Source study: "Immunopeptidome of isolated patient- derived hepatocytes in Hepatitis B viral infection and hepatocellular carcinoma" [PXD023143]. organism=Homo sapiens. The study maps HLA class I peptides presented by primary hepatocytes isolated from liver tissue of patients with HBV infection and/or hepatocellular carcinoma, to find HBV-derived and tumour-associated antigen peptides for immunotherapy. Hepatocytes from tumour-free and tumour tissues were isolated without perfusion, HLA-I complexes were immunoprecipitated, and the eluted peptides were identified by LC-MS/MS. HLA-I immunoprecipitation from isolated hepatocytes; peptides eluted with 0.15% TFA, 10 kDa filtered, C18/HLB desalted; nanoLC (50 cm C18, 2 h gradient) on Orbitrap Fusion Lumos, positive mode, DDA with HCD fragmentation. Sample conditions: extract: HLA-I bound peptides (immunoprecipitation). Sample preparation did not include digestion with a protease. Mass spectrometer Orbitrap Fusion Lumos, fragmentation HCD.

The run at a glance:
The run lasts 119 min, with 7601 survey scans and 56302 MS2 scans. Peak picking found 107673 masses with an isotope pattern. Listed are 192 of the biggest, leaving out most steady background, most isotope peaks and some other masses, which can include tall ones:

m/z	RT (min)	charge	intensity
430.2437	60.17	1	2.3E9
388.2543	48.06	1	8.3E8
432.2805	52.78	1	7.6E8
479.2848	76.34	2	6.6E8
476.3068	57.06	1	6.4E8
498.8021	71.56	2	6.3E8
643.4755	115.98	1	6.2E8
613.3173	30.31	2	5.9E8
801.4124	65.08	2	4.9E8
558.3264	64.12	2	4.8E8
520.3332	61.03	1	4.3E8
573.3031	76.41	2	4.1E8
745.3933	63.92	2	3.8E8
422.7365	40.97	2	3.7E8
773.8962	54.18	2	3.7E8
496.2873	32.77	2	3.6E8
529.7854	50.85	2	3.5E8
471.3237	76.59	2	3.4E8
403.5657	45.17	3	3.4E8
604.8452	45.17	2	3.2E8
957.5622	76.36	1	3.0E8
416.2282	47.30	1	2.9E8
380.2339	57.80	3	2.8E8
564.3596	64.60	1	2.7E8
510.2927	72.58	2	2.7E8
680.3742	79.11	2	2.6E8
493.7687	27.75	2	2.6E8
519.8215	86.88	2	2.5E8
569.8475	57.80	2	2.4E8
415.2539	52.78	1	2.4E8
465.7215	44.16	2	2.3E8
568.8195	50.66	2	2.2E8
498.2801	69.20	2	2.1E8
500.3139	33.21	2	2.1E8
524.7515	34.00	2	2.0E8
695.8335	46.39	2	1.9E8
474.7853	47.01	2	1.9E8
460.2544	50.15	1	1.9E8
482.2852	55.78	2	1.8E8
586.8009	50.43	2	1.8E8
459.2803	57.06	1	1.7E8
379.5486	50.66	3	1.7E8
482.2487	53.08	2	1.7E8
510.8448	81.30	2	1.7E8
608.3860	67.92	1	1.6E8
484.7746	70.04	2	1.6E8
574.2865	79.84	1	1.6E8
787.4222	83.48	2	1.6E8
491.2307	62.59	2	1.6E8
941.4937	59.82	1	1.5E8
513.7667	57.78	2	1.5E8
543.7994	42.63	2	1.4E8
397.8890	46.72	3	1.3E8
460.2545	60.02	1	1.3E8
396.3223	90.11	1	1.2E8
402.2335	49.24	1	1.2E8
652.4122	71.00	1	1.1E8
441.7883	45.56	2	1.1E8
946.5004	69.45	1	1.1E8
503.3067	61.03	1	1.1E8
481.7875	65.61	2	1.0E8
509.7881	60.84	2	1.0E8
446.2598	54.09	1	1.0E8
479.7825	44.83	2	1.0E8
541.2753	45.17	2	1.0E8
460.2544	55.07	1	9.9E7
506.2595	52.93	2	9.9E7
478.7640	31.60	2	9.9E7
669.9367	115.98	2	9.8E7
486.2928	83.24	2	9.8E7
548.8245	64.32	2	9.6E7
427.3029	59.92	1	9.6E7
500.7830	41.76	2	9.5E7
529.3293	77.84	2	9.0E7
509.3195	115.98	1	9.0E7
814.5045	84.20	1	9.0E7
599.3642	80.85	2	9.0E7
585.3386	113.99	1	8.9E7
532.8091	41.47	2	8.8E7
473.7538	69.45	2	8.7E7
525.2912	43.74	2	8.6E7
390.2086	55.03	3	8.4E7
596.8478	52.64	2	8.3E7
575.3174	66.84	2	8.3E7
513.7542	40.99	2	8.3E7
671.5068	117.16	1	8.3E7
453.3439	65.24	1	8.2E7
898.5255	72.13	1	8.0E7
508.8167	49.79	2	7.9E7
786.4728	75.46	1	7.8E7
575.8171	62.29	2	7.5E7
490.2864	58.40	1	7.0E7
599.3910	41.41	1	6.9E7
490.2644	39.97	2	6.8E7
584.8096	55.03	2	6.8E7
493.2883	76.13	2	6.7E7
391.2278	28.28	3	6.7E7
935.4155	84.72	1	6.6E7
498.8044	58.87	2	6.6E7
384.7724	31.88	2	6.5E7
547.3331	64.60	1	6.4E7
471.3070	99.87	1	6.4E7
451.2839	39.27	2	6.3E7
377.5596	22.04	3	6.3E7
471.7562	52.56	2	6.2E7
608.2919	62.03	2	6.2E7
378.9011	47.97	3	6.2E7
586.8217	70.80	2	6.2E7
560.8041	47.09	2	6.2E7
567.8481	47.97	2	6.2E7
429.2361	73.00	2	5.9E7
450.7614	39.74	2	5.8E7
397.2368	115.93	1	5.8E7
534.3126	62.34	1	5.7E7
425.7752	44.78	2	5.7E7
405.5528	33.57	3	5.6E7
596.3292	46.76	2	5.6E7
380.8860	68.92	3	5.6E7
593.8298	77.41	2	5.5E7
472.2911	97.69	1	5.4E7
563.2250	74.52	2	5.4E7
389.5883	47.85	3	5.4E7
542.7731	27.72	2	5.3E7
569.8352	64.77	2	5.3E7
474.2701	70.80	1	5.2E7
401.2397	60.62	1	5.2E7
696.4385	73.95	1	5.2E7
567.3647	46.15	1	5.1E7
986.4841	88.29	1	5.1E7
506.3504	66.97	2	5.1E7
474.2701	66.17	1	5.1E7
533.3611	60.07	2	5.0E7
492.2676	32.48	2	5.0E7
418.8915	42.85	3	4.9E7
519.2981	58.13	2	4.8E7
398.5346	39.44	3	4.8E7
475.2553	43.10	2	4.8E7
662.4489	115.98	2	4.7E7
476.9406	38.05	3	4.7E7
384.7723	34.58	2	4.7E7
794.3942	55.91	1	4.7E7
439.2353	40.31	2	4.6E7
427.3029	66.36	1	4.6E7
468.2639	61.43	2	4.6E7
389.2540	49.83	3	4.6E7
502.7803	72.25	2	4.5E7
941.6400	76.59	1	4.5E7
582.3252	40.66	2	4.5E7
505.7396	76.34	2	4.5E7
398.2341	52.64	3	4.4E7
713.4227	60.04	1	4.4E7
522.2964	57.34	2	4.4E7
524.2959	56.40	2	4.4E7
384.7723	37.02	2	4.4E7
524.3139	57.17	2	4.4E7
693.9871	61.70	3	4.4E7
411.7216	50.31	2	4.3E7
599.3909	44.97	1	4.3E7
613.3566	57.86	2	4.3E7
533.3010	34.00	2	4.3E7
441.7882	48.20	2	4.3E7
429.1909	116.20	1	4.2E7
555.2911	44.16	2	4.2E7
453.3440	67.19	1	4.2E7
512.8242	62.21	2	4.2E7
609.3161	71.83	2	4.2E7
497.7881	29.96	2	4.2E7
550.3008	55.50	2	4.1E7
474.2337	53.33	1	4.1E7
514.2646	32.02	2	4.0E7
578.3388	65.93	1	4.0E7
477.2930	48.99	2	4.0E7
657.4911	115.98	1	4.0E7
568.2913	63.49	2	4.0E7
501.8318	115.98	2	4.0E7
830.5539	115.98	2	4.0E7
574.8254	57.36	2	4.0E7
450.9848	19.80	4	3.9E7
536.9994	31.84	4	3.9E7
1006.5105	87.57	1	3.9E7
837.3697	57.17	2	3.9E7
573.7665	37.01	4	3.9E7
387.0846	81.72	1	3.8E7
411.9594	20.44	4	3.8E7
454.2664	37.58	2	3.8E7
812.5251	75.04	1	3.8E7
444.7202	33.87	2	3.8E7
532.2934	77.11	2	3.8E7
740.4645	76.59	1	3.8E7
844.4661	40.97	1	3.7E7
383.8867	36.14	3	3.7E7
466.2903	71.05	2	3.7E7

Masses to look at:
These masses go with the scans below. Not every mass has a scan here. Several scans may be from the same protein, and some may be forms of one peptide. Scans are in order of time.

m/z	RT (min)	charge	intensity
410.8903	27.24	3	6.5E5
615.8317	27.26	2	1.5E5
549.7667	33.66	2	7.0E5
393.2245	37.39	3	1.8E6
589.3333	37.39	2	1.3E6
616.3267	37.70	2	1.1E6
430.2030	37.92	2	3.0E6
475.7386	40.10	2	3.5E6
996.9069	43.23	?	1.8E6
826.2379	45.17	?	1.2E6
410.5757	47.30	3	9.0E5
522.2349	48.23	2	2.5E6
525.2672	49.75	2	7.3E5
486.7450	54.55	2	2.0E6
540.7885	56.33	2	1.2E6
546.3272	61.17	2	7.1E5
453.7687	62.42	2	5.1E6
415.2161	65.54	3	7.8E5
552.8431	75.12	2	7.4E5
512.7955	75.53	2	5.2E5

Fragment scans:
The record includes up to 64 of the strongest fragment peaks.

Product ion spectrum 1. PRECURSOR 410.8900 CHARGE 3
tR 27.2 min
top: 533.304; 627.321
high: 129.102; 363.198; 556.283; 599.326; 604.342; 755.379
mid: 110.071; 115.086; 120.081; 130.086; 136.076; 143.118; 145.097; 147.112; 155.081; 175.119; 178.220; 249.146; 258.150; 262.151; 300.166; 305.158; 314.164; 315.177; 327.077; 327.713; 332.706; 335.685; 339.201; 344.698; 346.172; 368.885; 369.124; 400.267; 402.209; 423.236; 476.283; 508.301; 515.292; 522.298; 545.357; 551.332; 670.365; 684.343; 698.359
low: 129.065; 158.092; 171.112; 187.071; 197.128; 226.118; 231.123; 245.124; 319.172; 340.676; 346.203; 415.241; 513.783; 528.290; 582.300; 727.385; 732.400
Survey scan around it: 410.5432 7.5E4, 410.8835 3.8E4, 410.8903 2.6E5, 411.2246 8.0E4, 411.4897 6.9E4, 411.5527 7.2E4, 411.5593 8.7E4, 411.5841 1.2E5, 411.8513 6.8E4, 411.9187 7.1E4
Assignment: GTRSPGAAGLTSR
Certainty: 99%
Fragment ions: 175.119 [y1]; 262.151 [y2]; 363.198 [y3]; 476.283 [y4]; 533.304 [y5]; 604.342 [y6]; 732.400 [y8]; 315.177 [b3]; 158.092 [b3++]; 402.209 [b4]; 556.283 [b6]; 627.321 [b7]; 314.164 [b7++]; 698.359 [b8]; 755.379 [b9]; 245.124 [y2-NH3]; 346.172 [y3-NH3]; 515.292 [y5-H2O]; 258.150 [y5-H2O++]; 305.158 [b7-H2O++]; 340.676 [b8-H2O++]; 528.290 [a6]; 599.326 [a7]; 670.365 [a8]; 727.385 [a9]; 129.065 [internal-GA]; 143.118 [internal-GL-CO]; 155.081 [internal-PG]; 171.112 [internal-GL]; 226.118 [internal-PGA]

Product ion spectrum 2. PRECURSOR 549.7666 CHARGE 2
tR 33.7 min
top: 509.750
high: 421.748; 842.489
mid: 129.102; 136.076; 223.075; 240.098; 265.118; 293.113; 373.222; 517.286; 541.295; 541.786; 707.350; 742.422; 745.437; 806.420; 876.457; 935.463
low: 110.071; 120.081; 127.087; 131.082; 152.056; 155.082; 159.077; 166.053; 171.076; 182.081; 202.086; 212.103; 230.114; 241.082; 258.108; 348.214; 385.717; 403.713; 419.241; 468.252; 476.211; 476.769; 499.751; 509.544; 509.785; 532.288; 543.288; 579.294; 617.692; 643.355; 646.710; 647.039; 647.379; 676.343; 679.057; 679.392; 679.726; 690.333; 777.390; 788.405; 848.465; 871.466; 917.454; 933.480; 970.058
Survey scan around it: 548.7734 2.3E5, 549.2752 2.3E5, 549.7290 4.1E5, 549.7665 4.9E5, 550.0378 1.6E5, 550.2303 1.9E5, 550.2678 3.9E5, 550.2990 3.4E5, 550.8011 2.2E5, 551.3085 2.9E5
Assignment: YEVQRTVGM[+15.9949]
Certainty: 99%
Fragment ions: 166.053 [y1]; 223.075 [y2]; 579.294 [y5]; 707.350 [y6]; 806.420 [y7]; 403.713 [y7++]; 935.463 [y8]; 293.113 [b2]; 676.343 [b5]; 777.390 [b6]; 876.457 [b7]; 933.480 [b8]; 159.077 [y2-CH4SO]; 643.355 [y6-CH4SO]; 742.422 [y7-CH4SO]; 788.405 [y7-H2O]; 871.466 [y8-CH4SO]; 917.454 [y8-H2O]; 265.118 [a2]; 848.465 [a7]; 136.076 [immonium Y]

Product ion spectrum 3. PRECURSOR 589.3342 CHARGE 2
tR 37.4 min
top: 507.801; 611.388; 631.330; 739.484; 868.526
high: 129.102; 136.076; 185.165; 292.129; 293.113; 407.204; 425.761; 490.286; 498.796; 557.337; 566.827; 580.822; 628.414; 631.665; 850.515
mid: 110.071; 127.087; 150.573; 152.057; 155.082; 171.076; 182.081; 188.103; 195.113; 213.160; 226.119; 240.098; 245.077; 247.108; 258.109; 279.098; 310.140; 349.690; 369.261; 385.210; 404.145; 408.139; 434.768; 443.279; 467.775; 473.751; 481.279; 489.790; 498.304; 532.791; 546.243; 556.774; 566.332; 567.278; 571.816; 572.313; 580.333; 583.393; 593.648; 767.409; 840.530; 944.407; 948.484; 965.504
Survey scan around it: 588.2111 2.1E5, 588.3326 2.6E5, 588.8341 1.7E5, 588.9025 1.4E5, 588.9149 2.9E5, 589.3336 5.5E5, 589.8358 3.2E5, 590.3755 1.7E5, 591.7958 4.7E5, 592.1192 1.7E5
Assignment: VIRELKEQY
Certainty: 99%
Fragment ions: 182.081 [y1]; 310.140 [y2]; 567.278 [y4]; 965.504 [y7]; 213.160 [b2]; 369.261 [b3]; 498.304 [b4]; 611.388 [b5]; 739.484 [b6]; 868.526 [b7]; 434.768 [b7++]; 498.796 [b8++]; 292.129 [y2-H2O]; 293.113 [y2-NH3]; 948.484 [y7-NH3]; 481.279 [b4-NH3]; 850.515 [b7-H2O]; 425.761 [b7-H2O++]; 489.790 [b8-H2O++]; 490.286 [b8-NH3++]; 185.165 [a2]; 583.393 [a5]; 840.530 [a7]; 580.333 [p-H2O++]; 580.822 [p-NH3++]; 240.098 [internal-EQ-H2O]; 258.109 [internal-EQ]; 136.076 [immonium Y]

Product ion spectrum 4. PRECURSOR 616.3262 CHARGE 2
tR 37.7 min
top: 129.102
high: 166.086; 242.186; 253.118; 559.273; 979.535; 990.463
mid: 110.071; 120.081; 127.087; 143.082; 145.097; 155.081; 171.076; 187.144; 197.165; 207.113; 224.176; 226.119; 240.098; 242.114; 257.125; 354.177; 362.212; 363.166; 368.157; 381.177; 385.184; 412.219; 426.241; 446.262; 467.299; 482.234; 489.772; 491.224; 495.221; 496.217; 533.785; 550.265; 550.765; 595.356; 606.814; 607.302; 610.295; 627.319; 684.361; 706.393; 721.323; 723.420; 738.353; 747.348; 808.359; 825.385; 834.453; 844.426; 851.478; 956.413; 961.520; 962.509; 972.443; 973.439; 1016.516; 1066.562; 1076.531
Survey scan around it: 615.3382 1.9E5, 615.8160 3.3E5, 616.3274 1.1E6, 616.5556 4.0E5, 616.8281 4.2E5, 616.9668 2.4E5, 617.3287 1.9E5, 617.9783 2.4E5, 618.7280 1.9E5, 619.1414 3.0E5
Assignment: KLPQQQQQSF
Certainty: 99%
Fragment ions: 166.086 [y1]; 253.118 [y2]; 381.177 [y3]; 990.463 [y8]; 242.186 [b2]; 467.299 [b4]; 595.356 [b5]; 723.420 [b6]; 362.212 [b6++]; 851.478 [b7]; 426.241 [b7++]; 979.535 [b8]; 1066.562 [b9]; 533.785 [b9++]; 363.166 [y3-H2O]; 491.224 [y4-H2O]; 747.348 [y6-H2O]; 972.443 [y8-H2O]; 973.439 [y8-NH3]; 224.176 [b2-H2O]; 706.393 [b6-NH3]; 834.453 [b7-NH3]; 961.520 [b8-H2O]; 962.509 [b8-NH3]; 354.177 [internal-PQQ]; 385.184 [internal-QQQ]; 482.234 [internal-PQQQ]; 610.295 [internal-PQQQQ]; 738.353 [internal-PQQQQQ]; 120.081 [immonium F]

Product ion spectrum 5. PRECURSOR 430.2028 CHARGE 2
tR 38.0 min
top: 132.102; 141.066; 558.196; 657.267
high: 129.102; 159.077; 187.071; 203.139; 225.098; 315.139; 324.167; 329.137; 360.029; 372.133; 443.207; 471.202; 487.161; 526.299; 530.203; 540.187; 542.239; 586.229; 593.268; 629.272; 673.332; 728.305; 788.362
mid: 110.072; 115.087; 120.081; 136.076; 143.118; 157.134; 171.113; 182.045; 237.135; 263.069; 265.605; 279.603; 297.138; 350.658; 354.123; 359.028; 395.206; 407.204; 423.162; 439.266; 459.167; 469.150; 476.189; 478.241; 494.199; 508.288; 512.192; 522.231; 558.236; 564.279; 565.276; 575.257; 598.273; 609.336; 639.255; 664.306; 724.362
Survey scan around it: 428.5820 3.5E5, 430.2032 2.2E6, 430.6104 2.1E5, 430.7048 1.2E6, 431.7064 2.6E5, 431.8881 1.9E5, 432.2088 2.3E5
Assignment: ADM[+15.9949]SHVAL
Certainty: 99%
Fragment ions: 132.102 [y1]; 203.139 [y2]; 439.266 [y4]; 526.299 [y5]; 673.332 [y6]; 788.362 [y7]; 187.071 [b2]; 558.196 [b5]; 279.603 [b5++]; 657.267 [b6]; 329.137 [b6++]; 728.305 [b7]; 508.288 [y5-H2O]; 609.336 [y6-CH4SO]; 724.362 [y7-CH4SO]; 494.199 [b5-CH4SO]; 540.187 [b5-H2O]; 593.268 [b6-CH4SO]; 639.255 [b6-H2O]; 664.306 [b7-CH4SO]; 159.077 [a2]; 530.203 [a5]; 629.272 [a6]; 143.118 [internal-VA-CO]; 171.113 [internal-VA]; 225.098 [internal-SH]; 237.135 [internal-HV]; 263.069 [internal-DM[+15.9949]]; 324.167 [internal-SHV]; 354.123 [internal-M[+15.9949]SH-H2O]; 372.133 [internal-M[+15.9949]SH]; 395.206 [internal-SHVA]; 471.202 [internal-M[+15.9949]SHV]; 487.161 [internal-DM[+15.9949]SH]; 110.072 [immonium H]

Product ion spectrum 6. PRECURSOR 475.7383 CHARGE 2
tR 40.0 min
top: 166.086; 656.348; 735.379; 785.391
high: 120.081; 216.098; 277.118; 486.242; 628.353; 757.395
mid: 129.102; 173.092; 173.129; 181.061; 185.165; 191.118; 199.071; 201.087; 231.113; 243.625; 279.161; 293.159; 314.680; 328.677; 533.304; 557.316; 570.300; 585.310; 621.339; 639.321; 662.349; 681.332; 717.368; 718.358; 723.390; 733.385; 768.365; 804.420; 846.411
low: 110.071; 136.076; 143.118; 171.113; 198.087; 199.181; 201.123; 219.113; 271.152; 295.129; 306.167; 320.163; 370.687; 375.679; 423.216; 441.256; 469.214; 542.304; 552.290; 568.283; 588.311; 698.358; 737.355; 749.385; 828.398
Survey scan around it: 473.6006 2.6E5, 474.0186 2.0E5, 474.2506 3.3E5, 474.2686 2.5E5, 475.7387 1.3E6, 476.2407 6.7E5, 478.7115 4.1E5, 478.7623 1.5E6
Assignment: SQNRVAEF
Certainty: 99%
Fragment ions: 166.086 [y1]; 295.129 [y2]; 621.339 [y5]; 735.379 [y6]; 216.098 [b2]; 486.242 [b4]; 243.625 [b4++]; 585.310 [b5]; 293.159 [b5++]; 656.348 [b6]; 328.677 [b6++]; 785.391 [b7]; 277.118 [y2-H2O]; 717.368 [y6-H2O]; 718.358 [y6-NH3]; 846.411 [y7-NH3]; 423.216 [y7-H2O++]; 198.087 [b2-H2O]; 199.071 [b2-NH3]; 469.214 [b4-NH3]; 568.283 [b5-NH3]; 639.321 [b6-NH3]; 320.163 [b6-NH3++]; 768.365 [b7-NH3]; 557.316 [a5]; 628.353 [a6]; 757.395 [a7]; 143.118 [internal-VA-CO]; 171.113 [internal-VA]; 173.092 [internal-AE-CO]; 201.087 [internal-AE]; 271.152 [internal-NR]; 441.256 [internal-NRVA]; 120.081 [immonium F]

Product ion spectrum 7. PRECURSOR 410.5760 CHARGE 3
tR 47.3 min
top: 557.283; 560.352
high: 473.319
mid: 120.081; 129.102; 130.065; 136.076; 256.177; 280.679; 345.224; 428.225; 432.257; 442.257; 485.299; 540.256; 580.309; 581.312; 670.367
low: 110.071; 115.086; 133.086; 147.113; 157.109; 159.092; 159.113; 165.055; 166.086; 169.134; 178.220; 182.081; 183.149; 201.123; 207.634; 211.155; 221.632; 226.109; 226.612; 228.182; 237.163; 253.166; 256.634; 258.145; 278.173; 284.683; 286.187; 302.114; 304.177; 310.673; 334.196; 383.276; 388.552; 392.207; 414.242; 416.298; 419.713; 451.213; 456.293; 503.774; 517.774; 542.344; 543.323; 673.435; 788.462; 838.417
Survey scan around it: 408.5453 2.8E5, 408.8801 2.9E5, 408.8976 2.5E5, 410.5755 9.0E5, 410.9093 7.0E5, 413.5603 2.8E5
Assignment: RVWDISGLRK
Certainty: 99%
Fragment ions: 147.113 [y1]; 416.298 [y3]; 473.319 [y4]; 237.163 [y4++]; 560.352 [y5]; 280.679 [y5++]; 673.435 [y6]; 788.462 [y7]; 256.177 [b2]; 442.257 [b3]; 221.632 [b3++]; 557.283 [b4]; 670.367 [b5]; 129.102 [y1-H2O]; 286.187 [y2-NH3]; 456.293 [y4-NH3]; 542.344 [y5-H2O]; 543.323 [y5-NH3]; 120.081 [b2-NH3++]; 540.256 [b4-NH3]; 228.182 [a2]; 201.123 [internal-IS]; 258.145 [internal-ISG]; 302.114 [internal-WD]; 159.092 [immonium W]

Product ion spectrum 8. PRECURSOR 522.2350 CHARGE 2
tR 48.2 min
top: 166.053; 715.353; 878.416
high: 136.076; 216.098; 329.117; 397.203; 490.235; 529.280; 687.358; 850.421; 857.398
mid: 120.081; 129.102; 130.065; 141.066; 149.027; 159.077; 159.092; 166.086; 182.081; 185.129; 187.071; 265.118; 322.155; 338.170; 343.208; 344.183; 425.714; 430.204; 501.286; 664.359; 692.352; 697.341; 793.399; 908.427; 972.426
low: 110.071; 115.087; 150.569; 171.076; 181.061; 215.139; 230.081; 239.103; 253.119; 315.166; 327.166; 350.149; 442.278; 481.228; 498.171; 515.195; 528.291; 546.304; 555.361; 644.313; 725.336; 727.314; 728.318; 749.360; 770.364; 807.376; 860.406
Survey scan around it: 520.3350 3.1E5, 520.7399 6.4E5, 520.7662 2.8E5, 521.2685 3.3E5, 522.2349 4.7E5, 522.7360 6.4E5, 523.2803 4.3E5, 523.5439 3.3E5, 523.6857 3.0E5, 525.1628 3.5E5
Assignment: ADSRVWYM[+15.9949]
Certainty: 99%
Fragment ions: 166.053 [y1]; 329.117 [y2]; 515.195 [y3]; 770.364 [y5]; 857.398 [y6]; 972.426 [y7]; 187.071 [b2]; 430.204 [b4]; 715.353 [b6]; 878.416 [b7]; 265.118 [y2-CH4SO]; 793.399 [y6-CH4SO]; 908.427 [y7-CH4SO]; 697.341 [b6-H2O]; 860.406 [b7-H2O]; 159.077 [a2]; 687.358 [a6]; 850.421 [a7]; 490.235 [p-CH4SO++]; 322.155 [internal-WY-CO]; 343.208 [internal-SRV]; 350.149 [internal-WY]; 136.076 [immonium Y]; 159.092 [immonium W]

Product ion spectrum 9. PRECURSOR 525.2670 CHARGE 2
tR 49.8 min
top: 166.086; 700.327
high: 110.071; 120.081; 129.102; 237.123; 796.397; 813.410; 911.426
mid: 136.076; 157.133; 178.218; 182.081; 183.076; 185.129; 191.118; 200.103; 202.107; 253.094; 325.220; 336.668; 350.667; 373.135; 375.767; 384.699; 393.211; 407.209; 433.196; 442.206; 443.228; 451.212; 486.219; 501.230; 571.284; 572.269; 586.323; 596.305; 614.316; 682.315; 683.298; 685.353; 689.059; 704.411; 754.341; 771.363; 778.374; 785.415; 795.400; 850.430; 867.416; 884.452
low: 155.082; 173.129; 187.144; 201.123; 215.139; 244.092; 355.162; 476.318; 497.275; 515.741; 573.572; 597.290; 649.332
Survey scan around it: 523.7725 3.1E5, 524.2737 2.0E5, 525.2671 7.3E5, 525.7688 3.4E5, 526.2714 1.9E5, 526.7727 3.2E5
Assignment: AQKDQEIAF
Certainty: 99%
Fragment ions: 166.086 [y1]; 237.123 [y2]; 850.430 [y7]; 200.103 [b2]; 443.228 [b4]; 571.284 [b5]; 700.327 [b6]; 350.667 [b6++]; 813.410 [b7]; 407.209 [b7++]; 884.452 [b8]; 183.076 [b2-NH3]; 682.315 [b6-H2O]; 683.298 [b6-NH3]; 795.400 [b7-H2O]; 867.416 [b8-NH3]; 785.415 [a7]; 157.133 [internal-IA-CO]; 185.129 [internal-IA]; 244.092 [internal-DQ]; 373.135 [internal-DQE]; 486.219 [internal-DQEI]; 501.230 [internal-KDQE]; 120.081 [immonium F]

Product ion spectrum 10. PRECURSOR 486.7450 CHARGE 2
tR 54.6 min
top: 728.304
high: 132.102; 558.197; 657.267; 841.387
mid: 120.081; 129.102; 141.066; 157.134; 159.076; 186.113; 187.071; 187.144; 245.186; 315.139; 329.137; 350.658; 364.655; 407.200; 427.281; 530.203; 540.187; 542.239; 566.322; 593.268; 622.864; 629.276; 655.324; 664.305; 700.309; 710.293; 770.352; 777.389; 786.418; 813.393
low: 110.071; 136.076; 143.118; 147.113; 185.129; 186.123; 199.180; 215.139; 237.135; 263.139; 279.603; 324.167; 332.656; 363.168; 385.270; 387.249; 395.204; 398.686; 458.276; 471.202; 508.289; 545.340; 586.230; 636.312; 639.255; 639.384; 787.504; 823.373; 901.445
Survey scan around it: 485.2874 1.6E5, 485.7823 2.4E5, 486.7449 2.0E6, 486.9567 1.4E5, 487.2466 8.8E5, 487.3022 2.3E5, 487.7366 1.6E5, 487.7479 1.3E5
Relative to scan 5, the neutral mass is about 113.08 Da heavier. The peaks in common include that scan's b2, b5, b5++, b6, b6++, b7 and y1. Moved by the same mass: that scan's y5 to 639.384 (y6 here), y6 to 786.418 (y7 here), y7 to 901.445 (y8 here).
Assignment: ADM[+15.9949]SHVALL
Certainty: 99%
Fragment ions: 132.102 [y1]; 245.186 [y2]; 639.384 [y6]; 786.418 [y7]; 901.445 [y8]; 187.071 [b2]; 558.197 [b5]; 279.603 [b5++]; 657.267 [b6]; 329.137 [b6++]; 728.304 [b7]; 364.655 [b7++]; 841.387 [b8]; 540.187 [b5-H2O]; 593.268 [b6-CH4SO]; 639.255 [b6-H2O]; 664.305 [b7-CH4SO]; 710.293 [b7-H2O]; 777.389 [b8-CH4SO]; 823.373 [b8-H2O]; 159.076 [a2]; 530.203 [a5]; 629.276 [a6]; 700.309 [a7]; 813.393 [a8]; 157.134 [internal-AL-CO]; 185.129 [internal-AL]; 237.135 [internal-HV]; 324.167 [internal-SHV]; 395.204 [internal-SHVA]; 471.202 [internal-M[+15.9949]SHV]; 110.071 [immonium H]

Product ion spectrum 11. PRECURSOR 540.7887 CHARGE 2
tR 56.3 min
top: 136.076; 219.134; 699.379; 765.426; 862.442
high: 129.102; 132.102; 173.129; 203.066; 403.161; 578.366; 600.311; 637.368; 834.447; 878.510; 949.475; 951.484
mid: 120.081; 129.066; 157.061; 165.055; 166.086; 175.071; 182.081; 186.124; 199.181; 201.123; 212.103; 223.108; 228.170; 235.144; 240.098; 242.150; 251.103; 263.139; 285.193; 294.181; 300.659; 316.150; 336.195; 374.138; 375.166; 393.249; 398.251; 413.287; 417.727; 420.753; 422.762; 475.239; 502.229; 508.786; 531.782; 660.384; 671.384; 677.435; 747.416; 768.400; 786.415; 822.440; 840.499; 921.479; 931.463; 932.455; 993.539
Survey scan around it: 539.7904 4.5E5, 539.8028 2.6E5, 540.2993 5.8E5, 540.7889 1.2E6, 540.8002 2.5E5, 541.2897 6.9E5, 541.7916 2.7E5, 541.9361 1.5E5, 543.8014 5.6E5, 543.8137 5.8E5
Assignment: SDLQRVYSI
Certainty: 99%
Fragment ions: 132.102 [y1]; 219.134 [y2]; 637.368 [y5]; 765.426 [y6]; 878.510 [y7]; 993.539 [y8]; 203.066 [b2]; 316.150 [b3]; 600.311 [b5]; 300.659 [b5++]; 699.379 [b6]; 862.442 [b7]; 949.475 [b8]; 475.239 [b8++]; 201.123 [y2-H2O]; 747.416 [y6-H2O]; 931.463 [b8-H2O]; 932.455 [b8-NH3]; 175.071 [a2]; 671.384 [a6]; 834.447 [a7]; 921.479 [a8]; 531.782 [p-H2O++]; 223.108 [internal-YS-CO]; 235.144 [internal-VY-CO]; 242.150 [internal-LQ]; 251.103 [internal-YS]; 263.139 [internal-VY]; 398.251 [internal-LQR]; 136.076 [immonium Y]

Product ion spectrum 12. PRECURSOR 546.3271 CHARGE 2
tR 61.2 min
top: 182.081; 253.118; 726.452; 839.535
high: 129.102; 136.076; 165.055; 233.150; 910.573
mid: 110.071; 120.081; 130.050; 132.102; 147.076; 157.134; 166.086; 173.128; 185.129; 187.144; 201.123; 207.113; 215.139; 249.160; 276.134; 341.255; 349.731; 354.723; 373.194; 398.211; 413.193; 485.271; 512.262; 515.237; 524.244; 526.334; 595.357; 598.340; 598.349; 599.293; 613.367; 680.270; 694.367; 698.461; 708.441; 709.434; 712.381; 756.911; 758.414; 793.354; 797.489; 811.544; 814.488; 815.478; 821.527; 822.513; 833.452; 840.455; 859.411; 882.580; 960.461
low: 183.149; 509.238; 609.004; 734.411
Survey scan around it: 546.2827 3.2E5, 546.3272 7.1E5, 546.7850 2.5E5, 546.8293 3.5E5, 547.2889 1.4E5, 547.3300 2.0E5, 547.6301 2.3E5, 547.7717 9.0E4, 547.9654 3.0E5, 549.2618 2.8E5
Assignment: KLVGQSIIAY
Certainty: 99%
Fragment ions: 182.081 [y1]; 253.118 [y2]; 341.255 [b3]; 526.334 [b5]; 613.367 [b6]; 726.452 [b7]; 839.535 [b8]; 910.573 [b9]; 595.357 [b6-H2O]; 708.441 [b7-H2O]; 354.723 [b7-H2O++]; 821.527 [b8-H2O]; 822.513 [b8-NH3]; 698.461 [a7]; 811.544 [a8]; 882.580 [a9]; 157.134 [internal-IA-CO]; 173.128 [internal-SI-CO]; 185.129 [internal-IA]; 201.123 [internal-SI]; 136.076 [immonium Y]

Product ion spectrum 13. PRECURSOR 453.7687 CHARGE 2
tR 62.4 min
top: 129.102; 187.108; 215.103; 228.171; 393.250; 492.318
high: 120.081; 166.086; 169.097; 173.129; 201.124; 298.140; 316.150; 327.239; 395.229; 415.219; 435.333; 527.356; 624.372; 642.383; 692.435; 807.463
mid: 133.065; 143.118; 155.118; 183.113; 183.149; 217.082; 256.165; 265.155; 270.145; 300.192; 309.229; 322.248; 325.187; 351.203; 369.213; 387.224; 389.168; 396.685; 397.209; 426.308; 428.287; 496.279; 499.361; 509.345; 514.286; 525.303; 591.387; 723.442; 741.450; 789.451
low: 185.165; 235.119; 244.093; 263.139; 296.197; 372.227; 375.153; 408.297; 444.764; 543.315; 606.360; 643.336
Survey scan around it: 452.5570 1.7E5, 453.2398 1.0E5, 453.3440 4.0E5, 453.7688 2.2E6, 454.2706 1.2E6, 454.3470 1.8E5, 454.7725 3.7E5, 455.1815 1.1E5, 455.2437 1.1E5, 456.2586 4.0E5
Assignment: VDTVVKVF
Certainty: 99%
Fragment ions: 166.086 [y1]; 265.155 [y2]; 393.250 [y3]; 492.318 [y4]; 591.387 [y5]; 296.197 [y5++]; 692.435 [y6]; 807.463 [y7]; 215.103 [b2]; 316.150 [b3]; 415.219 [b4]; 514.286 [b5]; 642.383 [b6]; 741.450 [b7]; 789.451 [y7-H2O]; 395.229 [y7-H2O++]; 298.140 [b3-H2O]; 397.209 [b4-H2O]; 496.279 [b5-H2O]; 624.372 [b6-H2O]; 723.442 [b7-H2O]; 187.108 [a2]; 387.224 [a4]; 444.764 [p-H2O++]; 173.129 [internal-TV-CO]; 183.113 [internal-TV-H2O]; 201.124 [internal-TV]; 217.082 [internal-DT]; 228.171 [internal-VK]; 300.192 [internal-TVV]; 327.239 [internal-VVK]; 426.308 [internal-VVKV]; 428.287 [internal-TVVK]; 120.081 [immonium F]

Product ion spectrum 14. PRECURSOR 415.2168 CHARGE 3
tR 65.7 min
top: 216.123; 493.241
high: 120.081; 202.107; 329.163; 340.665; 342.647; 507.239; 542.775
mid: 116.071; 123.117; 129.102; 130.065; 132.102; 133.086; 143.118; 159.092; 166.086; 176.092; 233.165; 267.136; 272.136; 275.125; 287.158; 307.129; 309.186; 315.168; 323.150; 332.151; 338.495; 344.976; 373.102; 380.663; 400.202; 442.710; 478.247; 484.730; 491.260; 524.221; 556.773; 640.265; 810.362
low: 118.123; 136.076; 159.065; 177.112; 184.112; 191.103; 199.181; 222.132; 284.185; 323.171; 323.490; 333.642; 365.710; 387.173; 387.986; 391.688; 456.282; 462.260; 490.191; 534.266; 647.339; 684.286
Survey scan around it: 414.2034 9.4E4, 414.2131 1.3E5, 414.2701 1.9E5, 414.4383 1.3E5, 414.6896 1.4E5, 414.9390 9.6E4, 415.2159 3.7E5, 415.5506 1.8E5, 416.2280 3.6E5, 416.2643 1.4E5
Assignment: RDHDRFWVL
Certainty: 99%
Fragment ions: 132.102 [y1]; 272.136 [b2]; 524.221 [b4]; 340.665 [b5++]; 507.239 [b7++]; 556.773 [b8++]; 478.247 [y7-NH3++]; 332.151 [b5-NH3++]; 810.362 [b6-NH3]; 120.081 [immonium F]; 159.092 [immonium W]

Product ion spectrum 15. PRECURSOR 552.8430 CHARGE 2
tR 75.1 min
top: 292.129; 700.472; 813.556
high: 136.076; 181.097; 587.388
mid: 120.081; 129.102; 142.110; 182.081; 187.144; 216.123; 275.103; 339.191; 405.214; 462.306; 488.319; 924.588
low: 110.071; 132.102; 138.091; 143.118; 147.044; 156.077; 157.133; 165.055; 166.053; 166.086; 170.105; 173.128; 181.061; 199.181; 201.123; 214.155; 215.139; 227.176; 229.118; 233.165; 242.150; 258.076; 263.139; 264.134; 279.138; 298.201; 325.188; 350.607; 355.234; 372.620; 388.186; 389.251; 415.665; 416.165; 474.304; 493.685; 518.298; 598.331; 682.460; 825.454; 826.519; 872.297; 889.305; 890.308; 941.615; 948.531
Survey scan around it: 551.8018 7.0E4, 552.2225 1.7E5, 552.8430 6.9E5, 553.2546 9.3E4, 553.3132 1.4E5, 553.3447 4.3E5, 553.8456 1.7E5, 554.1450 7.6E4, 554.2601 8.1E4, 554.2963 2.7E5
Assignment: YQILVVTRL
Certainty: 99%
Fragment ions: 132.102 [y1]; 389.251 [y3]; 488.319 [y4]; 587.388 [y5]; 700.472 [y6]; 813.556 [y7]; 941.615 [y8]; 292.129 [b2]; 405.214 [b3]; 518.298 [b4]; 682.460 [y6-H2O]; 924.588 [y8-NH3]; 462.306 [y8-H2O++]; 275.103 [b2-NH3]; 388.186 [b3-NH3]; 264.134 [a2]; 173.128 [internal-VT-CO]; 199.181 [internal-IL-CO]; 201.123 [internal-VT]; 214.155 [internal-QI-CO]; 227.176 [internal-IL]; 242.150 [internal-QI]; 355.234 [internal-QIL]; 136.076 [immonium Y]

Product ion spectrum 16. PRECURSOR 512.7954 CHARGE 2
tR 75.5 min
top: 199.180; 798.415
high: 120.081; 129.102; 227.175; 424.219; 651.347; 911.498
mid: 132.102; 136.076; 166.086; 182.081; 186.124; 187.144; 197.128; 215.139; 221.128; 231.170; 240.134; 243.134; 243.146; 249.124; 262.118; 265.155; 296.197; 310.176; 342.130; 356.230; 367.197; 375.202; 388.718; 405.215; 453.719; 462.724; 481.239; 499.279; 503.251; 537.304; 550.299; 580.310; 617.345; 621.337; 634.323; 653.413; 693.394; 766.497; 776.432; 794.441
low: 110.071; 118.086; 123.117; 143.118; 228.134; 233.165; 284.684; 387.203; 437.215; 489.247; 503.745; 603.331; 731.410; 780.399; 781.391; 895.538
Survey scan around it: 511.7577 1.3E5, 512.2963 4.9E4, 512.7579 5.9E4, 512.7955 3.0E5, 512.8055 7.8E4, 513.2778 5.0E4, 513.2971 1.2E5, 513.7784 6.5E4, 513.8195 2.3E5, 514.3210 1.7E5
Assignment: LLFNLGGKY
Certainty: 99%
Fragment ions: 182.081 [y1]; 310.176 [y2]; 367.197 [y3]; 424.219 [y4]; 537.304 [y5]; 651.347 [y6]; 798.415 [y7]; 911.498 [y8]; 227.175 [b2]; 634.323 [y6-NH3]; 781.391 [y7-NH3]; 356.230 [b3-H2O]; 199.180 [a2]; 186.124 [internal-GK]; 228.134 [internal-NL]; 243.146 [internal-GGK]; 262.118 [internal-FN]; 375.202 [internal-LFN]; 120.081 [immonium F]; 136.076 [immonium Y]
Another precursor seems to contribute: HLTEVLTLV (2+), giving 118.086 [y1]; 231.170 [y2]; 481.239 [b4]; 580.310 [b5]; 693.394 [b6]; 794.441 [b7]

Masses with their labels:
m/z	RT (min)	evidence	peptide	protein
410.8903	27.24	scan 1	GTRSPGAAGLTSR	HS1BP3
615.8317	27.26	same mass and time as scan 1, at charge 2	GTRSPGAAGLTSR	HS1BP3
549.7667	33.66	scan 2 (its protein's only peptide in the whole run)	YEVQRTVGM[+15.9949]	TMED6 (rests on one peptide)
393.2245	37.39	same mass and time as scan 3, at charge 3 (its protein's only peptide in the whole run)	VIRELKEQY	NGDN (rests on one peptide)
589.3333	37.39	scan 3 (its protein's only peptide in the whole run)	VIRELKEQY	NGDN (rests on one peptide)
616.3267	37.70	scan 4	KLPQQQQQSF	PROX1
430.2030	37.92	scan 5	ADM[+15.9949]SHVAL	COPA
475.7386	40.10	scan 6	SQNRVAEF	PSMD8
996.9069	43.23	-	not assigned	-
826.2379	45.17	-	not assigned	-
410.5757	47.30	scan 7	RVWDISGLRK	COPA
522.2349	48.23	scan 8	ADSRVWYM[+15.9949]	OLFM2
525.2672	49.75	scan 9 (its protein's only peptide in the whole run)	AQKDQEIAF	TRAF7 (rests on one peptide)
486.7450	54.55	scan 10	ADM[+15.9949]SHVALL	COPA
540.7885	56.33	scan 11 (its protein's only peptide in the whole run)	SDLQRVYSI	NVL (rests on one peptide)
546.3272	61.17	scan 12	KLVGQSIIAY	COPA
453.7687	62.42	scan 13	VDTVVKVF	PROX1
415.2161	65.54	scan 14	RDHDRFWVL	COPA
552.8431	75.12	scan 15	YQILVVTRL	HS1BP3
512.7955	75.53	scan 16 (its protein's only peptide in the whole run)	LLFNLGGKY	CYB561 (rests on one peptide)

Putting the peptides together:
- Scans 1 and 15: 2 peptides of HCLS1-binding protein 3 (HS1BP3, Q53T59). These scans cover residues 41-49 and 136-148 of its 392 residues.
- Scans 4 and 13: 2 peptides of Prospero homeobox protein 1 (PROX1, Q92786). These scans cover residues 212-221 and 364-371 of its 737 residues.
- Scans 5, 7, 10, 12 and 14: 5 peptides of Coatomer subunit alpha (COPA, P53621). These scans cover residues 160-169, 289-297, 498-506 and 619-628 of its 1224 residues.